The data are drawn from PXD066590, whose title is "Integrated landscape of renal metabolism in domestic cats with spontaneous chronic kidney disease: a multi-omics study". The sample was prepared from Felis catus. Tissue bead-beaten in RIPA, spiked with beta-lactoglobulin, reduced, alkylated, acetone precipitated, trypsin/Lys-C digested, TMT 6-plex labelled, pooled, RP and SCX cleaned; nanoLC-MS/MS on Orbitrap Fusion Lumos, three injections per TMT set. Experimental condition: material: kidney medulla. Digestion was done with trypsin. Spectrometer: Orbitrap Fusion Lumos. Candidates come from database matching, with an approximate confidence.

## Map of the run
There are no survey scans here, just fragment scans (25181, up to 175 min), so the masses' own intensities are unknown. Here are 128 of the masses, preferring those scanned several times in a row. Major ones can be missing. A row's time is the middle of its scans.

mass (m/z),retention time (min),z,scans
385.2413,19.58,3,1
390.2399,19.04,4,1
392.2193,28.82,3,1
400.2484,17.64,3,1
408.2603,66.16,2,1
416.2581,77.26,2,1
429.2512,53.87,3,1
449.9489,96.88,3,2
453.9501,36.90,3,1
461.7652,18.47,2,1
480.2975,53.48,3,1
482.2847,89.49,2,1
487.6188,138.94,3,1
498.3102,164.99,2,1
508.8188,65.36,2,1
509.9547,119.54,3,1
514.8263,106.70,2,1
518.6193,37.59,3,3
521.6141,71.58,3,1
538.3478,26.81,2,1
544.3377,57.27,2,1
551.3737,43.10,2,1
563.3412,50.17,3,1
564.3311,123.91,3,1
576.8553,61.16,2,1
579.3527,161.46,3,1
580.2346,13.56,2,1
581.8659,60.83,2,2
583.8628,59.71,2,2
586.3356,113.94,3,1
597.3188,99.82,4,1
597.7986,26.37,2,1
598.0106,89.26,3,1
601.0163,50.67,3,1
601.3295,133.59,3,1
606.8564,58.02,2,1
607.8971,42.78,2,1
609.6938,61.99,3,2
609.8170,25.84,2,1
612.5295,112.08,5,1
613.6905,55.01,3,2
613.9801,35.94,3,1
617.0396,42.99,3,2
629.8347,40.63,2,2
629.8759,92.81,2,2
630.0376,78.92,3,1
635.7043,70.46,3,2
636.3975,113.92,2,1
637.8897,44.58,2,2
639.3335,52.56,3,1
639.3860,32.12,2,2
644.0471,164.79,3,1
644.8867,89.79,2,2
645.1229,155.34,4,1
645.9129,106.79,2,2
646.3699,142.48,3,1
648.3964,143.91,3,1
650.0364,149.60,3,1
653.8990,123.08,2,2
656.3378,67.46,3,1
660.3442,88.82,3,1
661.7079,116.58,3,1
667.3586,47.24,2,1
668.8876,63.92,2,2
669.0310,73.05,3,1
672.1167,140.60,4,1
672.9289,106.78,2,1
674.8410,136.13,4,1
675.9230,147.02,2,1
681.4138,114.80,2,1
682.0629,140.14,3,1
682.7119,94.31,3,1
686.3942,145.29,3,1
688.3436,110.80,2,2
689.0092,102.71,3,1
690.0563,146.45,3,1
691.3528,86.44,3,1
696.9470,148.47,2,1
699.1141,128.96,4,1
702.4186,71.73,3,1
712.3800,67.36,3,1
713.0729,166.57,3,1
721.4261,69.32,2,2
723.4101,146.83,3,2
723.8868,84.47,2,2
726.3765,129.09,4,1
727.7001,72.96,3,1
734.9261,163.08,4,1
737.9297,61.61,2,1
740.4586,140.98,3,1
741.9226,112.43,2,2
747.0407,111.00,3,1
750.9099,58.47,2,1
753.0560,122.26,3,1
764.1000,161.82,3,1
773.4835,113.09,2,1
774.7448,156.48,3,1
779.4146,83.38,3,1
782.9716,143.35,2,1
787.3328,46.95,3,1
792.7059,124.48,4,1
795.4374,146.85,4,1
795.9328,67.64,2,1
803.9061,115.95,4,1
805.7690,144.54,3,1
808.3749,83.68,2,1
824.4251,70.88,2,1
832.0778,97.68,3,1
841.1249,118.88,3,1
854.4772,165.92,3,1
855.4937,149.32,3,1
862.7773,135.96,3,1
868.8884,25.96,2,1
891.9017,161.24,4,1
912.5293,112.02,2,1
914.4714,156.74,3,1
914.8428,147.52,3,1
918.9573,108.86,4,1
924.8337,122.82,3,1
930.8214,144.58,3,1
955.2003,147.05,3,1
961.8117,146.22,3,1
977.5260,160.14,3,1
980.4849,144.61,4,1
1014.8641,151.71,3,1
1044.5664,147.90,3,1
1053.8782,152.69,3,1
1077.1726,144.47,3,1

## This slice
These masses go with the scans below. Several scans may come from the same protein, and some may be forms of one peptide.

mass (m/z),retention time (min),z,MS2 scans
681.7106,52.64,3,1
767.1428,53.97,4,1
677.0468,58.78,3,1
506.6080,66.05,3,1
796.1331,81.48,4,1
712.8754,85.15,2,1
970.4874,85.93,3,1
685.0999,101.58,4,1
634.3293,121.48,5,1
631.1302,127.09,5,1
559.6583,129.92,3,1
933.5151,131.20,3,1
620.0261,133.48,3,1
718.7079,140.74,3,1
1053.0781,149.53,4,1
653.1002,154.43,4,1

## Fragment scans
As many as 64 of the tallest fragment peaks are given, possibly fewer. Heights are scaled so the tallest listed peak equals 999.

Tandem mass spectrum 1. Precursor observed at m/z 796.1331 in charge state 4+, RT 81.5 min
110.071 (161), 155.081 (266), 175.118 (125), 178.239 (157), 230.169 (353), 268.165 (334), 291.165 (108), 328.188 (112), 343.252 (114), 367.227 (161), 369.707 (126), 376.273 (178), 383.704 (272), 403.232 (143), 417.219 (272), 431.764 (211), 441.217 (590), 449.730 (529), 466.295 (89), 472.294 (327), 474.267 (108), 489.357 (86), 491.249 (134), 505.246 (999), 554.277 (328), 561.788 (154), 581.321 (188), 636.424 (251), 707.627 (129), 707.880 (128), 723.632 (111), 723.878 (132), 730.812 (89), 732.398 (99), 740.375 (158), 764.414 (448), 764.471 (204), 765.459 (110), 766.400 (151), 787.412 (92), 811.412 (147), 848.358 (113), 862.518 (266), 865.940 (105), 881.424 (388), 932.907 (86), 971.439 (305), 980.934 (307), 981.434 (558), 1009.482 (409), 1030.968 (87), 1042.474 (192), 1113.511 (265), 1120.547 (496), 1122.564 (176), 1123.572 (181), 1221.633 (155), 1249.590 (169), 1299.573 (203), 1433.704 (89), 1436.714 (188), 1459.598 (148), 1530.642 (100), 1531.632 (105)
Candidate sequences:
1) (tmt)-HVN(deam)GQDQIVPGLYAC(cam)GEAAC(cam)ASVHGANR	99%
From: Succinate dehydrogenase [ubiquinone] flavoprotein subunit, mitochondrial (SDHA, A0ABI7VTC6)
Peak assignments: {"175.12": "y1", "417.22": "y4", "554.28": "y5", "740.38": "y7", "811.41": "y8", "971.44": "y9", "1042.47": "y10", "1113.51": "y11", "1299.57": "y13", "1459.60": "y14", "1530.64": "y15", "980.93": "y19++", "367.23": "b1", "466.30": "b2", "581.32": "b3", "291.17": "b3++", "766.40": "b5", "383.70": "b5++", "881.42": "b6", "441.22": "b6++", "1009.48": "b7", "505.25": "b7++", "1122.56": "b8", "561.79": "b8++", "1221.63": "b9", "155.08": "int PG", "268.17": "int PGL", "110.07": "immonium H", "230.17": "intact tag", "981.43": "y19++ 13C", "1123.57": "b8 13C", "1531.63": "y15 13C"}

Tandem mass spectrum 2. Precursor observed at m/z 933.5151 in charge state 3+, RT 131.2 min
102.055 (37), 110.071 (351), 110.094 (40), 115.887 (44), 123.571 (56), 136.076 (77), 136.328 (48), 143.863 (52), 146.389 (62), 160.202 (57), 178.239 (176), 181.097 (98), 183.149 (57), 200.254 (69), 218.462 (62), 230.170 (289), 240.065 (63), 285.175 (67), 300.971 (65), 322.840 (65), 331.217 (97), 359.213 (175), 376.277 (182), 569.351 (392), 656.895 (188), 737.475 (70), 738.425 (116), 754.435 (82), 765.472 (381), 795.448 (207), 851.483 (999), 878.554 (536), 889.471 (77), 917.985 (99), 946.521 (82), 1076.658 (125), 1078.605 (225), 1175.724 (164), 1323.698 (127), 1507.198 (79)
Candidate sequences:
1) (tmt)-EPIPVLPTVHYNMGGIPTNYK(tmt)	99%
From: Succinate dehydrogenase [ubiquinone] flavoprotein subunit, mitochondrial (SDHA, A0ABI7VTC6)
Peak assignments: {"376.28": "y1", "754.44": "y4", "851.48": "y5", "1078.61": "y8", "1323.70": "y10", "359.21": "b1", "569.35": "b3", "765.47": "b5", "878.55": "b6", "1076.66": "b8", "1175.72": "b9", "656.90": "b10++", "738.43": "b11++", "795.45": "b12++", "889.47": "b14++", "917.99": "b15++", "331.22": "a1", "737.48": "a5", "102.06": "immonium E", "110.07": "immonium H", "136.08": "immonium Y", "230.17": "intact tag"}

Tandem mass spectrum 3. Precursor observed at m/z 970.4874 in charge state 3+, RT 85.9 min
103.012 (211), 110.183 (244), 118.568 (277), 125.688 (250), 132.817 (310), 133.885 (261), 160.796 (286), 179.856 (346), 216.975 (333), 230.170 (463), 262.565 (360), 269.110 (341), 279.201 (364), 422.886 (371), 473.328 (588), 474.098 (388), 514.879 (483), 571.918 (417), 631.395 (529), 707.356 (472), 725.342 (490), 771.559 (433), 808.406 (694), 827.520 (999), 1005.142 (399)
Candidate sequences:
1) (tmt)-EQGYTPSGTGNQNPAGMYPVTGPK(tmt)	60%
From: LIM zinc-binding domain-containing protein (LPP, A0ABI8AAJ6), if the peptide is right
Peak assignments: {"473.33": "y2", "631.40": "y4", "827.52": "y6", "707.36": "b4", "808.41": "b5", "230.17": "intact tag"}

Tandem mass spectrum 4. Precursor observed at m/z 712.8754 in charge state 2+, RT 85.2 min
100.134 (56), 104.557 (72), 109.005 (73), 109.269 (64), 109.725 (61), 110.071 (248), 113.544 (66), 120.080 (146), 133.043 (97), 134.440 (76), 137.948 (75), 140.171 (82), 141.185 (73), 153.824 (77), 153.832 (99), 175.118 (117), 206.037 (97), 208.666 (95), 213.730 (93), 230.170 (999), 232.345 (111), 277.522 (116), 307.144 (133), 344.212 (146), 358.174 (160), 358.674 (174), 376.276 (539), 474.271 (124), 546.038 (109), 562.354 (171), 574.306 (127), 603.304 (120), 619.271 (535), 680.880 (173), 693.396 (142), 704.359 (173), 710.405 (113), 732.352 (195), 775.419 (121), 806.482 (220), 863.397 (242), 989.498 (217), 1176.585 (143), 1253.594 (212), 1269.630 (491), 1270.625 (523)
Candidate sequences:
1) (tmt)-NC(cam)DLMWK(tmt)	99%
From: Dihydropteridine reductase (QDPR, A0ABI7Z0V0)
Peak assignments: {"376.28": "y1", "562.35": "y2", "693.40": "y3", "806.48": "y4", "344.21": "b1", "619.27": "b3", "732.35": "b4", "863.40": "b5", "704.36": "p-NH3++", "133.04": "immonium C(cam)", "230.17": "intact tag"}

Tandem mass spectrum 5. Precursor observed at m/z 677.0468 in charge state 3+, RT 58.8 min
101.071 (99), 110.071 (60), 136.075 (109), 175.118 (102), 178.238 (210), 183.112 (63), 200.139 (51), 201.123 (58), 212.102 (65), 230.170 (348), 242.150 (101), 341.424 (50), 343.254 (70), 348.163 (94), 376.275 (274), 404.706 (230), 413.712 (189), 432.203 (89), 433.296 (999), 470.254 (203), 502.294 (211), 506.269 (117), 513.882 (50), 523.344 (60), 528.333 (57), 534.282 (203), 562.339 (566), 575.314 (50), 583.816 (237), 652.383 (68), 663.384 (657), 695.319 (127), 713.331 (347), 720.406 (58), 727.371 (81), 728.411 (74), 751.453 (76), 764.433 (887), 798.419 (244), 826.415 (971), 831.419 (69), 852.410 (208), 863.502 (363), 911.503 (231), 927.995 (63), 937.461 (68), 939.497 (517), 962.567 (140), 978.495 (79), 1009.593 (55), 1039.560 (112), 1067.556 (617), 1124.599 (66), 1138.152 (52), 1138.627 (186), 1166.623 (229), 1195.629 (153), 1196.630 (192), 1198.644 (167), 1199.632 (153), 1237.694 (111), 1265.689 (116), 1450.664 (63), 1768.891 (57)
Candidate sequences:
1) NRPNSGSLIQVVTTEGK(tmt)	99%
From: Dihydropteridine reductase (QDPR, A0ABI7Z0V0)
Peak assignments: {"376.28": "y1", "433.30": "y2", "562.34": "y3", "663.38": "y4", "764.43": "y5", "863.50": "y6", "962.57": "y7", "713.33": "b7", "826.42": "b8", "413.71": "b8++", "939.50": "b9", "470.25": "b9++", "1067.56": "b10", "534.28": "b10++", "1166.62": "b11", "583.82": "b11++", "1265.69": "b12", "695.32": "b7-H2O", "348.16": "b7-H2O++", "404.71": "b8-H2O++", "798.42": "a8", "911.50": "a9", "1039.56": "a10", "1138.63": "a11", "1237.69": "a12", "183.11": "int SL-H2O", "201.12": "int SL", "212.10": "int PN", "242.15": "int IQ", "101.07": "immonium Q", "230.17": "intact tag"}

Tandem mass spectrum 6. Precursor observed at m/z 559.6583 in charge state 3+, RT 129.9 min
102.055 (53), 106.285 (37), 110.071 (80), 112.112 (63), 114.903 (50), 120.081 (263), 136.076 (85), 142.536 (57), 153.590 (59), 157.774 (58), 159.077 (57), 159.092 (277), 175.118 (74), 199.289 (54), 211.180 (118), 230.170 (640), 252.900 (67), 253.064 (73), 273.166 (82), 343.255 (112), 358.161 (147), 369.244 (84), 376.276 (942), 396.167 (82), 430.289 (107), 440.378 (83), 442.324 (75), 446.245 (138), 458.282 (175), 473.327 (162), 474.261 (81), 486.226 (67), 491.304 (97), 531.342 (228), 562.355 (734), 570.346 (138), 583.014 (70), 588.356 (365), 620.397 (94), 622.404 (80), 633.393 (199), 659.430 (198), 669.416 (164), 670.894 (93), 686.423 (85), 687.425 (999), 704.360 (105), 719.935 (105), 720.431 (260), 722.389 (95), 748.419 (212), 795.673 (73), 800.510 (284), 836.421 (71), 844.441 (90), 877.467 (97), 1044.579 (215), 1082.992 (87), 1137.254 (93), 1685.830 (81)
Candidate sequences:
1) (tmt)-LTGSVLEDAWK(tmt)	99%
From: MIF4G domain-containing protein (PAIP1, A0ABI7ZJK7)
Peak assignments: {"376.28": "y1", "562.36": "y2", "633.39": "y3", "748.42": "y4", "877.47": "y5", "343.26": "b1", "588.36": "b4", "687.43": "b5", "800.51": "b6", "1044.58": "b8", "273.17": "y2-NH3++", "570.35": "b4-H2O", "669.42": "b5-H2O", "473.33": "a3", "659.43": "a5", "159.08": "int TG", "358.16": "int LED", "102.06": "immonium E", "159.09": "immonium W", "230.17": "intact tag"}

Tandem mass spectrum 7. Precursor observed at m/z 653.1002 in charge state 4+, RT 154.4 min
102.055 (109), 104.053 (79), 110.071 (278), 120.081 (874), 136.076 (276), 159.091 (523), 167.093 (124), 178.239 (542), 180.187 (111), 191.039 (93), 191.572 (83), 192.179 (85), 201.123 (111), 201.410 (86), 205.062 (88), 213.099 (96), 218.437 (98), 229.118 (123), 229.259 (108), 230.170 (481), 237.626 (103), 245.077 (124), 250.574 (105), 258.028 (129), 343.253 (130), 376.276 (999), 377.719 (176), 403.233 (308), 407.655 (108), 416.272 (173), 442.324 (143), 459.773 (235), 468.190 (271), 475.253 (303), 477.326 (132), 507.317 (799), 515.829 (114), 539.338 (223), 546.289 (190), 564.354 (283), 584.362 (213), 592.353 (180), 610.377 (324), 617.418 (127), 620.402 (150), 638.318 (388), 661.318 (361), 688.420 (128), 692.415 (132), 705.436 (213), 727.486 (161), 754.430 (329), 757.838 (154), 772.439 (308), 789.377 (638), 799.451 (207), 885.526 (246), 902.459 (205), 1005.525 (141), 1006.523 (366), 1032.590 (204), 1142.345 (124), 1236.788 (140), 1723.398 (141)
Candidate sequences:
1) (tmt)-VSPATSLFVELDEEENLMK(tmt)	90%
From: Bcl-2 Bcl-2 homology region 1-3 domain-containing protein (BCL2L13, A0ABI7YY40)
Peak assignments: {"376.28": "y1", "507.32": "y2", "620.40": "y3", "416.27": "b2", "584.36": "b4", "772.44": "b6", "885.53": "b7", "1032.59": "b8", "754.43": "b6-H2O", "102.06": "immonium E", "104.05": "immonium M", "120.08": "immonium F", "230.17": "intact tag"}

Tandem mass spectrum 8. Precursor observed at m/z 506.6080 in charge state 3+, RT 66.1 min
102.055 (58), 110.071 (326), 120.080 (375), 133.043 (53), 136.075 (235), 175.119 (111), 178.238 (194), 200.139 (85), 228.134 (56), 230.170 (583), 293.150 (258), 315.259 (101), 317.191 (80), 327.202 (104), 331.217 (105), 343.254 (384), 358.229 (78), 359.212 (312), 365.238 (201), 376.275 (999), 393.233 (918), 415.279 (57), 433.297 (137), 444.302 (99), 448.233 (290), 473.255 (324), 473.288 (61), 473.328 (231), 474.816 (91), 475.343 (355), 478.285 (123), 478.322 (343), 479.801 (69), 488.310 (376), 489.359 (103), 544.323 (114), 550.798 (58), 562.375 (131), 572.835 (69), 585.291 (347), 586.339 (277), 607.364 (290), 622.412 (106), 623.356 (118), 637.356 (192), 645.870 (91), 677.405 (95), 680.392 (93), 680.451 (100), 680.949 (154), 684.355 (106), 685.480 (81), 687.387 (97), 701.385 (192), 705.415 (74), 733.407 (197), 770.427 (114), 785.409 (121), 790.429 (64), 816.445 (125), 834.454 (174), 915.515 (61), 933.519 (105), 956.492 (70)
Candidate sequences:
1) (tmt)-QDLFTVHMAAR	99%
From: V-type proton ATPase subunit H (ATP6V1H, A0ABI7XEG8)
Peak assignments: {"175.12": "y1", "317.19": "y3", "448.23": "y4", "585.29": "y5", "293.15": "y5++", "684.36": "y6", "785.41": "y7", "358.23": "b1", "473.26": "b2", "586.34": "b3", "733.41": "b4", "834.45": "b5", "933.52": "b6", "816.45": "b5-H2O", "915.52": "b6-H2O", "705.42": "a4", "110.07": "immonium H", "120.08": "immonium F", "230.17": "intact tag"}

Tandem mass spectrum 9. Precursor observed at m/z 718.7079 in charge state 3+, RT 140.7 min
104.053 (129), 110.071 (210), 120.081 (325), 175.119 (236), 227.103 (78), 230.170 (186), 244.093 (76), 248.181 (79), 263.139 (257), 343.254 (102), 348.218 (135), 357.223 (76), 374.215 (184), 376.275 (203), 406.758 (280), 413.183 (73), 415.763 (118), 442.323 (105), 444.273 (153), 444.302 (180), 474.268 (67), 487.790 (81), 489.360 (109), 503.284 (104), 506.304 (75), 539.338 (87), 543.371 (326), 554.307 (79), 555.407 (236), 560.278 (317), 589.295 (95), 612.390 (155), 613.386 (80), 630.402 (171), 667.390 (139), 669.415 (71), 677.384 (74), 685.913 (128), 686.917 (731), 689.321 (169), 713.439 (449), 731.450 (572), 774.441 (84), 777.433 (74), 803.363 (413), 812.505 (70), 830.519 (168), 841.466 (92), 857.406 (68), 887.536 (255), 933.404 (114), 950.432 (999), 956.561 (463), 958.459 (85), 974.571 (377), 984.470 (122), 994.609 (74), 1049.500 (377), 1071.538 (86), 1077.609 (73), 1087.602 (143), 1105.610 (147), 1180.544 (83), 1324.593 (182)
Candidate sequences:
1) (tmt)-TLVSTVGSMVFNEGEAQR	98%
From: Ribosome receptor lysine/proline rich domain-containing protein (RRBP1, A0ABI7VW53)
Peak assignments: {"175.12": "y1", "374.22": "y3", "560.28": "y5", "689.32": "y6", "803.36": "y7", "950.43": "y8", "1049.50": "y9", "1180.54": "y10", "1324.59": "y12", "444.30": "b2", "543.37": "b3", "630.40": "b4", "731.45": "b5", "830.52": "b6", "887.54": "b7", "974.57": "b8", "1105.61": "b9", "933.40": "y8-NH3", "612.39": "b4-H2O", "713.44": "b5-H2O", "812.51": "b6-H2O", "956.56": "b8-H2O", "1087.60": "b9-H2O", "244.09": "int NE", "104.05": "immonium M", "120.08": "immonium F", "230.17": "intact tag"}

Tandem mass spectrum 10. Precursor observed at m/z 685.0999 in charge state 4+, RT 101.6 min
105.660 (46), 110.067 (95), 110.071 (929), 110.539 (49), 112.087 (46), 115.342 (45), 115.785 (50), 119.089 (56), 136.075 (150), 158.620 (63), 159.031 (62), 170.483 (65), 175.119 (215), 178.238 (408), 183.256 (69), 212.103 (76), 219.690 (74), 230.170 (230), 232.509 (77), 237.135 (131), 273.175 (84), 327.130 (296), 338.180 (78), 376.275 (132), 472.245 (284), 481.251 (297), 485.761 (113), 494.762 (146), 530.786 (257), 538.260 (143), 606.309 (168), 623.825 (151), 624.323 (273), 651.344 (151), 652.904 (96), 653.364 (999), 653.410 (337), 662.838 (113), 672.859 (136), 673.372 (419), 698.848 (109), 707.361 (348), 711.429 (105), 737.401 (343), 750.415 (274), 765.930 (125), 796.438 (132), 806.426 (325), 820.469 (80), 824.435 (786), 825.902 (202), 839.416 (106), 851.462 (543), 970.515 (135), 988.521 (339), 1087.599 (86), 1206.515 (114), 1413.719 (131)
Candidate sequences:
1) (tmt)-GSYSLSHVYTPNDVHTVIEYAR	99%
From: Beta-hexosaminidase subunit beta (HEXB, P49614)
Peak assignments: {"175.12": "y1", "538.26": "y4", "651.34": "y5", "750.42": "y6", "851.46": "y7", "988.52": "y8", "494.76": "y8++", "1087.60": "y9", "1413.72": "y12", "707.36": "y12++", "839.42": "y14++", "624.32": "b4", "737.40": "b5", "824.44": "b6", "481.25": "b7++", "530.79": "b8++", "662.84": "b10++", "825.90": "b13++", "970.52": "y8-H2O", "485.76": "y8-H2O++", "698.85": "y12-NH3++", "606.31": "b4-H2O", "806.43": "b6-H2O", "472.25": "b7-H2O++", "796.44": "a6", "212.10": "int PN", "237.14": "int HV", "327.13": "int PND", "338.18": "int LSH", "110.07": "immonium H", "112.09": "immonium R-NH3", "136.08": "immonium Y", "230.17": "intact tag"}

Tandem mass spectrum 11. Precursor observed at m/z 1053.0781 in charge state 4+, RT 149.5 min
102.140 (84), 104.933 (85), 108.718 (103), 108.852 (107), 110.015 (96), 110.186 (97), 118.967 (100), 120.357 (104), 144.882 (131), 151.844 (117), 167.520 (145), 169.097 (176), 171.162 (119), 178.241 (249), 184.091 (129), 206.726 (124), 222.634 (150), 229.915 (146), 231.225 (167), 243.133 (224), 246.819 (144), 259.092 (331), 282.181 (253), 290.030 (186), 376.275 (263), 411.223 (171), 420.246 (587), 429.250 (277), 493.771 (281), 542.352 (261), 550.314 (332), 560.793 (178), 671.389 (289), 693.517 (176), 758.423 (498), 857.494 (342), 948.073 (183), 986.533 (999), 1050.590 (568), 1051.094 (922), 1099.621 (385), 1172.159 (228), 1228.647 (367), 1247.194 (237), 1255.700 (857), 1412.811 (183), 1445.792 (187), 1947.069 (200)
Candidate sequences:
1) (tmt)-AAAVESVELEEEVIPALEPTETLLSEK(tmt)EMHVK(tmt) with an M+1 precursor	90%
From: Bcl-2 Bcl-2 homology region 1-3 domain-containing protein (BCL2L13, A0ABI7YY40)
Peak assignments: {"376.28": "y1", "1445.79": "y8", "1050.59": "y14++", "1255.70": "y18++", "542.35": "b4", "671.39": "b5", "758.42": "b6", "857.49": "b7", "986.53": "b8", "1099.62": "b9", "1228.65": "b10", "1247.19": "y18-NH3++", "169.10": "int PA", "243.13": "int EL", "259.09": "int EE", "282.18": "int IPA", "411.22": "int PALE", "1051.09": "y14++ 13C"}

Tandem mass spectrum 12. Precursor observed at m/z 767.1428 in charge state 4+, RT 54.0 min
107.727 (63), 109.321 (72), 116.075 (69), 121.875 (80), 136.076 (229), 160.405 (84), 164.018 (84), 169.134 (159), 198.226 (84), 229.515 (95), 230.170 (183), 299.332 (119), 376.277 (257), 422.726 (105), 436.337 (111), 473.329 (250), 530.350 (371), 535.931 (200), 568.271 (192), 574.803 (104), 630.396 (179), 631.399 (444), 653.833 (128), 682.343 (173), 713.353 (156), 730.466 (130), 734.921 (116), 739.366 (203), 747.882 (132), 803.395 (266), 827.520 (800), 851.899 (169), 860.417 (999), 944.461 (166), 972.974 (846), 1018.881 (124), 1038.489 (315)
Candidate sequences:
1) (tmt)-REQGYTPSGTGNQNPAGMYPVTGPK(tmt)	99%
From: LIM zinc-binding domain-containing protein (LPP, A0ABI8AAJ6)
Peak assignments: {"376.28": "y1", "473.33": "y2", "530.35": "y3", "631.40": "y4", "730.47": "y5", "827.52": "y6", "574.80": "b8++", "653.83": "b10++", "682.34": "b11++", "739.37": "b12++", "803.40": "b13++", "860.42": "b14++", "944.46": "b16++", "972.97": "b17++", "1038.49": "b18++", "851.90": "b14-NH3++", "136.08": "immonium Y", "230.17": "intact tag"}

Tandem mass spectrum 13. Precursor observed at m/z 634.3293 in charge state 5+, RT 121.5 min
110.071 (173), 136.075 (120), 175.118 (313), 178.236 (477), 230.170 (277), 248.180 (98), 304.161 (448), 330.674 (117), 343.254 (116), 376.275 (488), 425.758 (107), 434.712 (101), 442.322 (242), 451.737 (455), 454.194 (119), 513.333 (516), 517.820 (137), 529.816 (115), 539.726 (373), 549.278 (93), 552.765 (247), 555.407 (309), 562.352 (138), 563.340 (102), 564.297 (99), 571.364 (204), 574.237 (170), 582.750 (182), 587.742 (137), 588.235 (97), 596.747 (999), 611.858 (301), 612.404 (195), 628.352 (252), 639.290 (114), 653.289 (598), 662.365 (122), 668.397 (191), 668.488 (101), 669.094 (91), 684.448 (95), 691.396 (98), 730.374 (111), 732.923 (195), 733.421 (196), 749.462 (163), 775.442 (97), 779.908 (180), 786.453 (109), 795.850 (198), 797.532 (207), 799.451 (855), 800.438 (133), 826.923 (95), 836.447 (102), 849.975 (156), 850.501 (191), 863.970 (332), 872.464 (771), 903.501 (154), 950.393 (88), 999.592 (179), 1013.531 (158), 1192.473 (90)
Candidate sequences:
1) (tmt)-M(ox)HDYDGNNLLDGLELSTAITHVHK(tmt)	99%
From: Multiple coagulation factor deficiency 2, ER cargo receptor complex subunit (A0ABI7X503)
Peak assignments: {"376.28": "y1", "513.33": "y2", "612.40": "y3", "749.46": "y4", "850.50": "y5", "425.76": "y5++", "517.82": "y7++", "611.86": "y9++", "668.40": "y10++", "732.92": "y11++", "454.19": "b5++", "539.73": "b7++", "596.75": "b8++", "653.29": "b9++", "795.85": "b12++", "587.74": "b8-H2O++", "588.24": "b8-NH3++", "110.07": "immonium H", "136.08": "immonium Y", "230.17": "intact tag", "733.42": "y11++ 13C"}

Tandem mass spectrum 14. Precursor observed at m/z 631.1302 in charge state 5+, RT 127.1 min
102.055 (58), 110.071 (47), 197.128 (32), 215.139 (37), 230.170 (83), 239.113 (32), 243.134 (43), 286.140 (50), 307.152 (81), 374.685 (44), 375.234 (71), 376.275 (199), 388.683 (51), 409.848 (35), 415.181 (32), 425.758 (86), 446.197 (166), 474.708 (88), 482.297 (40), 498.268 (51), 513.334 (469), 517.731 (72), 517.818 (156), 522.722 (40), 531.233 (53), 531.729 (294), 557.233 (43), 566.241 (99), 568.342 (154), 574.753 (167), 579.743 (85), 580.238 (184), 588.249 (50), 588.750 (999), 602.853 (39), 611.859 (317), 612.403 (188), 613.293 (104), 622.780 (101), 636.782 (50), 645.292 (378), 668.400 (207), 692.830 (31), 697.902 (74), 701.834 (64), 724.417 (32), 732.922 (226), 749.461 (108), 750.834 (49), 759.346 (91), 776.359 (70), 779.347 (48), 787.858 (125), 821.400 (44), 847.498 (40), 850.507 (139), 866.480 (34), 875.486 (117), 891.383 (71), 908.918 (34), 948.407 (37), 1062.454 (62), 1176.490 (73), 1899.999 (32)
Against scan 13, this peptide measures about 16.00 Da lighter. The peaks in common include scan 13's y3, y4, y5, y5++, y7++, y9++, y10++ and y11++. Moved by the same mass, divided by the ion's charge: that scan's b5++ to 446.20, b7++ to 531.73, b8++ to 588.75, b9++ to 645.29, b12++ to 787.86.
Candidate sequences:
1) (tmt)-MHDYDGNNLLDGLELSTAITHVHK(tmt)	99%
From: Multiple coagulation factor deficiency 2, ER cargo receptor complex subunit (A0ABI7X503)
Peak assignments: {"376.28": "y1", "513.33": "y2", "612.40": "y3", "749.46": "y4", "375.23": "y4++", "850.51": "y5", "425.76": "y5++", "482.30": "y6++", "517.82": "y7++", "568.34": "y8++", "611.86": "y9++", "668.40": "y10++", "732.92": "y11++", "875.49": "y14++", "498.27": "b2", "613.29": "b3", "307.15": "b3++", "776.36": "b4", "388.68": "b4++", "891.38": "b5", "446.20": "b5++", "948.41": "b6", "474.71": "b6++", "1062.45": "b7", "531.73": "b7++", "1176.49": "b8", "588.75": "b8++", "645.29": "b9++", "701.83": "b10++", "759.35": "b11++", "787.86": "b12++", "908.92": "b14++", "602.85": "y9-H2O++", "866.48": "y14-H2O++", "522.72": "b7-H2O++", "579.74": "b8-H2O++", "580.24": "b8-NH3++", "636.78": "b9-NH3++", "692.83": "b10-H2O++", "750.83": "b11-NH3++", "779.35": "b12-NH3++", "197.13": "int IT-H2O", "215.14": "int IT", "239.11": "int TH", "243.13": "int LE", "286.14": "int LDG", "415.18": "int DGLE", "102.06": "immonium E", "110.07": "immonium H", "230.17": "intact tag"}

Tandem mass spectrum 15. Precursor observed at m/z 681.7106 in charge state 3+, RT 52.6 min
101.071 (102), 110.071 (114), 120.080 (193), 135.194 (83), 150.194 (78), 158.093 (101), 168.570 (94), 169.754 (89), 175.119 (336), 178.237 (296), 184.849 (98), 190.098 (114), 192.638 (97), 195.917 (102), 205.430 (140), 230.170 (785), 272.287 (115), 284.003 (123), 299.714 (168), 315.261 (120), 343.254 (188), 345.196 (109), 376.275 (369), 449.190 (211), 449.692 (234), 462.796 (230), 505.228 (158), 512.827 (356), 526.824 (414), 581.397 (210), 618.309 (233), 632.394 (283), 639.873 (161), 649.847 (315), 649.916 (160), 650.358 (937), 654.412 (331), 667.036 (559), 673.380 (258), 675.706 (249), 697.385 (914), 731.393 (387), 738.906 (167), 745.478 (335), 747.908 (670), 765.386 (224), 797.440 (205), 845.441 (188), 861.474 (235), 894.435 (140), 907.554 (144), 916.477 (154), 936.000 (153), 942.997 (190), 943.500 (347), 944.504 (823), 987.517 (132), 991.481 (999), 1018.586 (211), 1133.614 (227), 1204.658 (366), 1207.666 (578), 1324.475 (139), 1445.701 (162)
Candidate sequences:
1) (tmt)-LVRPGTAQPEDTVQFR	99%
From: Large ribosomal subunit protein uL23m (A0ABI7W6I8)
Peak assignments: {"175.12": "y1", "650.36": "y5", "765.39": "y6", "894.44": "y7", "991.48": "y8", "1445.70": "y13", "343.25": "b1", "299.71": "b3++", "462.80": "b7++", "526.82": "b8++", "639.87": "b10++", "697.39": "b11++", "747.91": "b12++", "797.44": "b13++", "861.47": "b14++", "158.09": "y1-NH3", "581.40": "b3-NH3", "907.55": "b7-NH3", "738.91": "b12-H2O++", "315.26": "a1", "675.71": "p-H2O+++", "101.07": "immonium Q", "120.08": "immonium F", "230.17": "intact tag"}
Probable second peptide in the scan: (tmt)-DC(cam)LINAAK(tmt)/2 at m/z 681.89, with y1 376.28, b2 505.23, b3 618.31, y4 632.39, b4 731.39, y5 745.48, b5 845.44, b6 916.48, b7 987.52, y7 1018.59

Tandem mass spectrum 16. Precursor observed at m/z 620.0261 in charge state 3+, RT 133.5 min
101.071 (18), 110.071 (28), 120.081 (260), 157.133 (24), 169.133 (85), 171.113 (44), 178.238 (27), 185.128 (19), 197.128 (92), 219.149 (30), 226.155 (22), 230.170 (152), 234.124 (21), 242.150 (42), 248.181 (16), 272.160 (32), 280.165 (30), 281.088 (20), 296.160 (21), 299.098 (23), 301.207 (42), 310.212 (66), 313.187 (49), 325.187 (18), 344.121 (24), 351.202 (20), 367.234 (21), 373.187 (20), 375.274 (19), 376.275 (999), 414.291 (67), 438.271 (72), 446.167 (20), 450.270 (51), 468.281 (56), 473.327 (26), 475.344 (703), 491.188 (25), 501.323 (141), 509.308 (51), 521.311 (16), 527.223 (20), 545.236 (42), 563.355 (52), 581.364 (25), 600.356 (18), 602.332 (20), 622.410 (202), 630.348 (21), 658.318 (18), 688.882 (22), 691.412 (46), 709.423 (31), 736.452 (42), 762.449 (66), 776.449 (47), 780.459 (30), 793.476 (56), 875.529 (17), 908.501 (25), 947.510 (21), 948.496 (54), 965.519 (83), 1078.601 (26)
Candidate sequences: unidentified

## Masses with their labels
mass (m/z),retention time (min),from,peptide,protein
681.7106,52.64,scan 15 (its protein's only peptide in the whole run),(tmt)-LVRPGTAQPEDTVQFR,Large ribosomal subunit protein uL23m (A0ABI7W6I8) (rests on one peptide)
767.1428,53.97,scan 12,(tmt)-REQGYTPSGTGNQNPAGMYPVTGPK(tmt),LPP
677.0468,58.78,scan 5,NRPNSGSLIQVVTTEGK(tmt),QDPR
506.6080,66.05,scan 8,(tmt)-QDLFTVHMAAR,ATP6V1H
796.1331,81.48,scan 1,(tmt)-HVN(deam)GQDQIVPGLYAC(cam)GEAAC(cam)ASVHGANR,SDHA
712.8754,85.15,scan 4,(tmt)-NC(cam)DLMWK(tmt),QDPR
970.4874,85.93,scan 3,(tmt)-EQGYTPSGTGNQNPAGMYPVTGPK(tmt) (uncertain),"LPP, if the peptide is right"
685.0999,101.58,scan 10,(tmt)-GSYSLSHVYTPNDVHTVIEYAR,HEXB
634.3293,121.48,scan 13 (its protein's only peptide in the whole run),(tmt)-M(ox)HDYDGNNLLDGLELSTAITHVHK(tmt),"Multiple coagulation factor deficiency 2, ER cargo receptor complex subunit (A0ABI7X503) (rests on one peptide)"
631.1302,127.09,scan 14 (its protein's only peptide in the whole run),(tmt)-MHDYDGNNLLDGLELSTAITHVHK(tmt),"Multiple coagulation factor deficiency 2, ER cargo receptor complex subunit (A0ABI7X503) (rests on one peptide)"
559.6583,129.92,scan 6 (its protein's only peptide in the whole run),(tmt)-LTGSVLEDAWK(tmt),PAIP1 (rests on one peptide)
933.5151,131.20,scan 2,(tmt)-EPIPVLPTVHYNMGGIPTNYK(tmt),SDHA
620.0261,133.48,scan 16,unassigned,-
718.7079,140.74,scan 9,(tmt)-TLVSTVGSMVFNEGEAQR,RRBP1
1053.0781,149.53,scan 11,(tmt)-AAAVESVELEEEVIPALEPTETLLSEK(tmt)EMHVK(tmt) with an M+1 precursor,BCL2L13
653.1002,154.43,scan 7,(tmt)-VSPATSLFVELDEEENLMK(tmt),BCL2L13

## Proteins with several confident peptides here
- Scans 1 and 2: 2 peptides of Succinate dehydrogenase [ubiquinone] flavoprotein subunit, mitochondrial (SDHA, A0ABI7VTC6). These scans cover residues 410-430 and 436-463 of its 676 residues.
- Scans 4 and 5: 2 peptides of Dihydropteridine reductase (QDPR, A0ABI7Z0V0). These scans cover residues 101-107 and 218-234 of its 242 residues.
- Scans 7 and 11: 2 peptides of Bcl-2 Bcl-2 homology region 1-3 domain-containing protein (BCL2L13, A0ABI7YY40). These scans cover residues 364-382 and 385-416 of its 466 residues.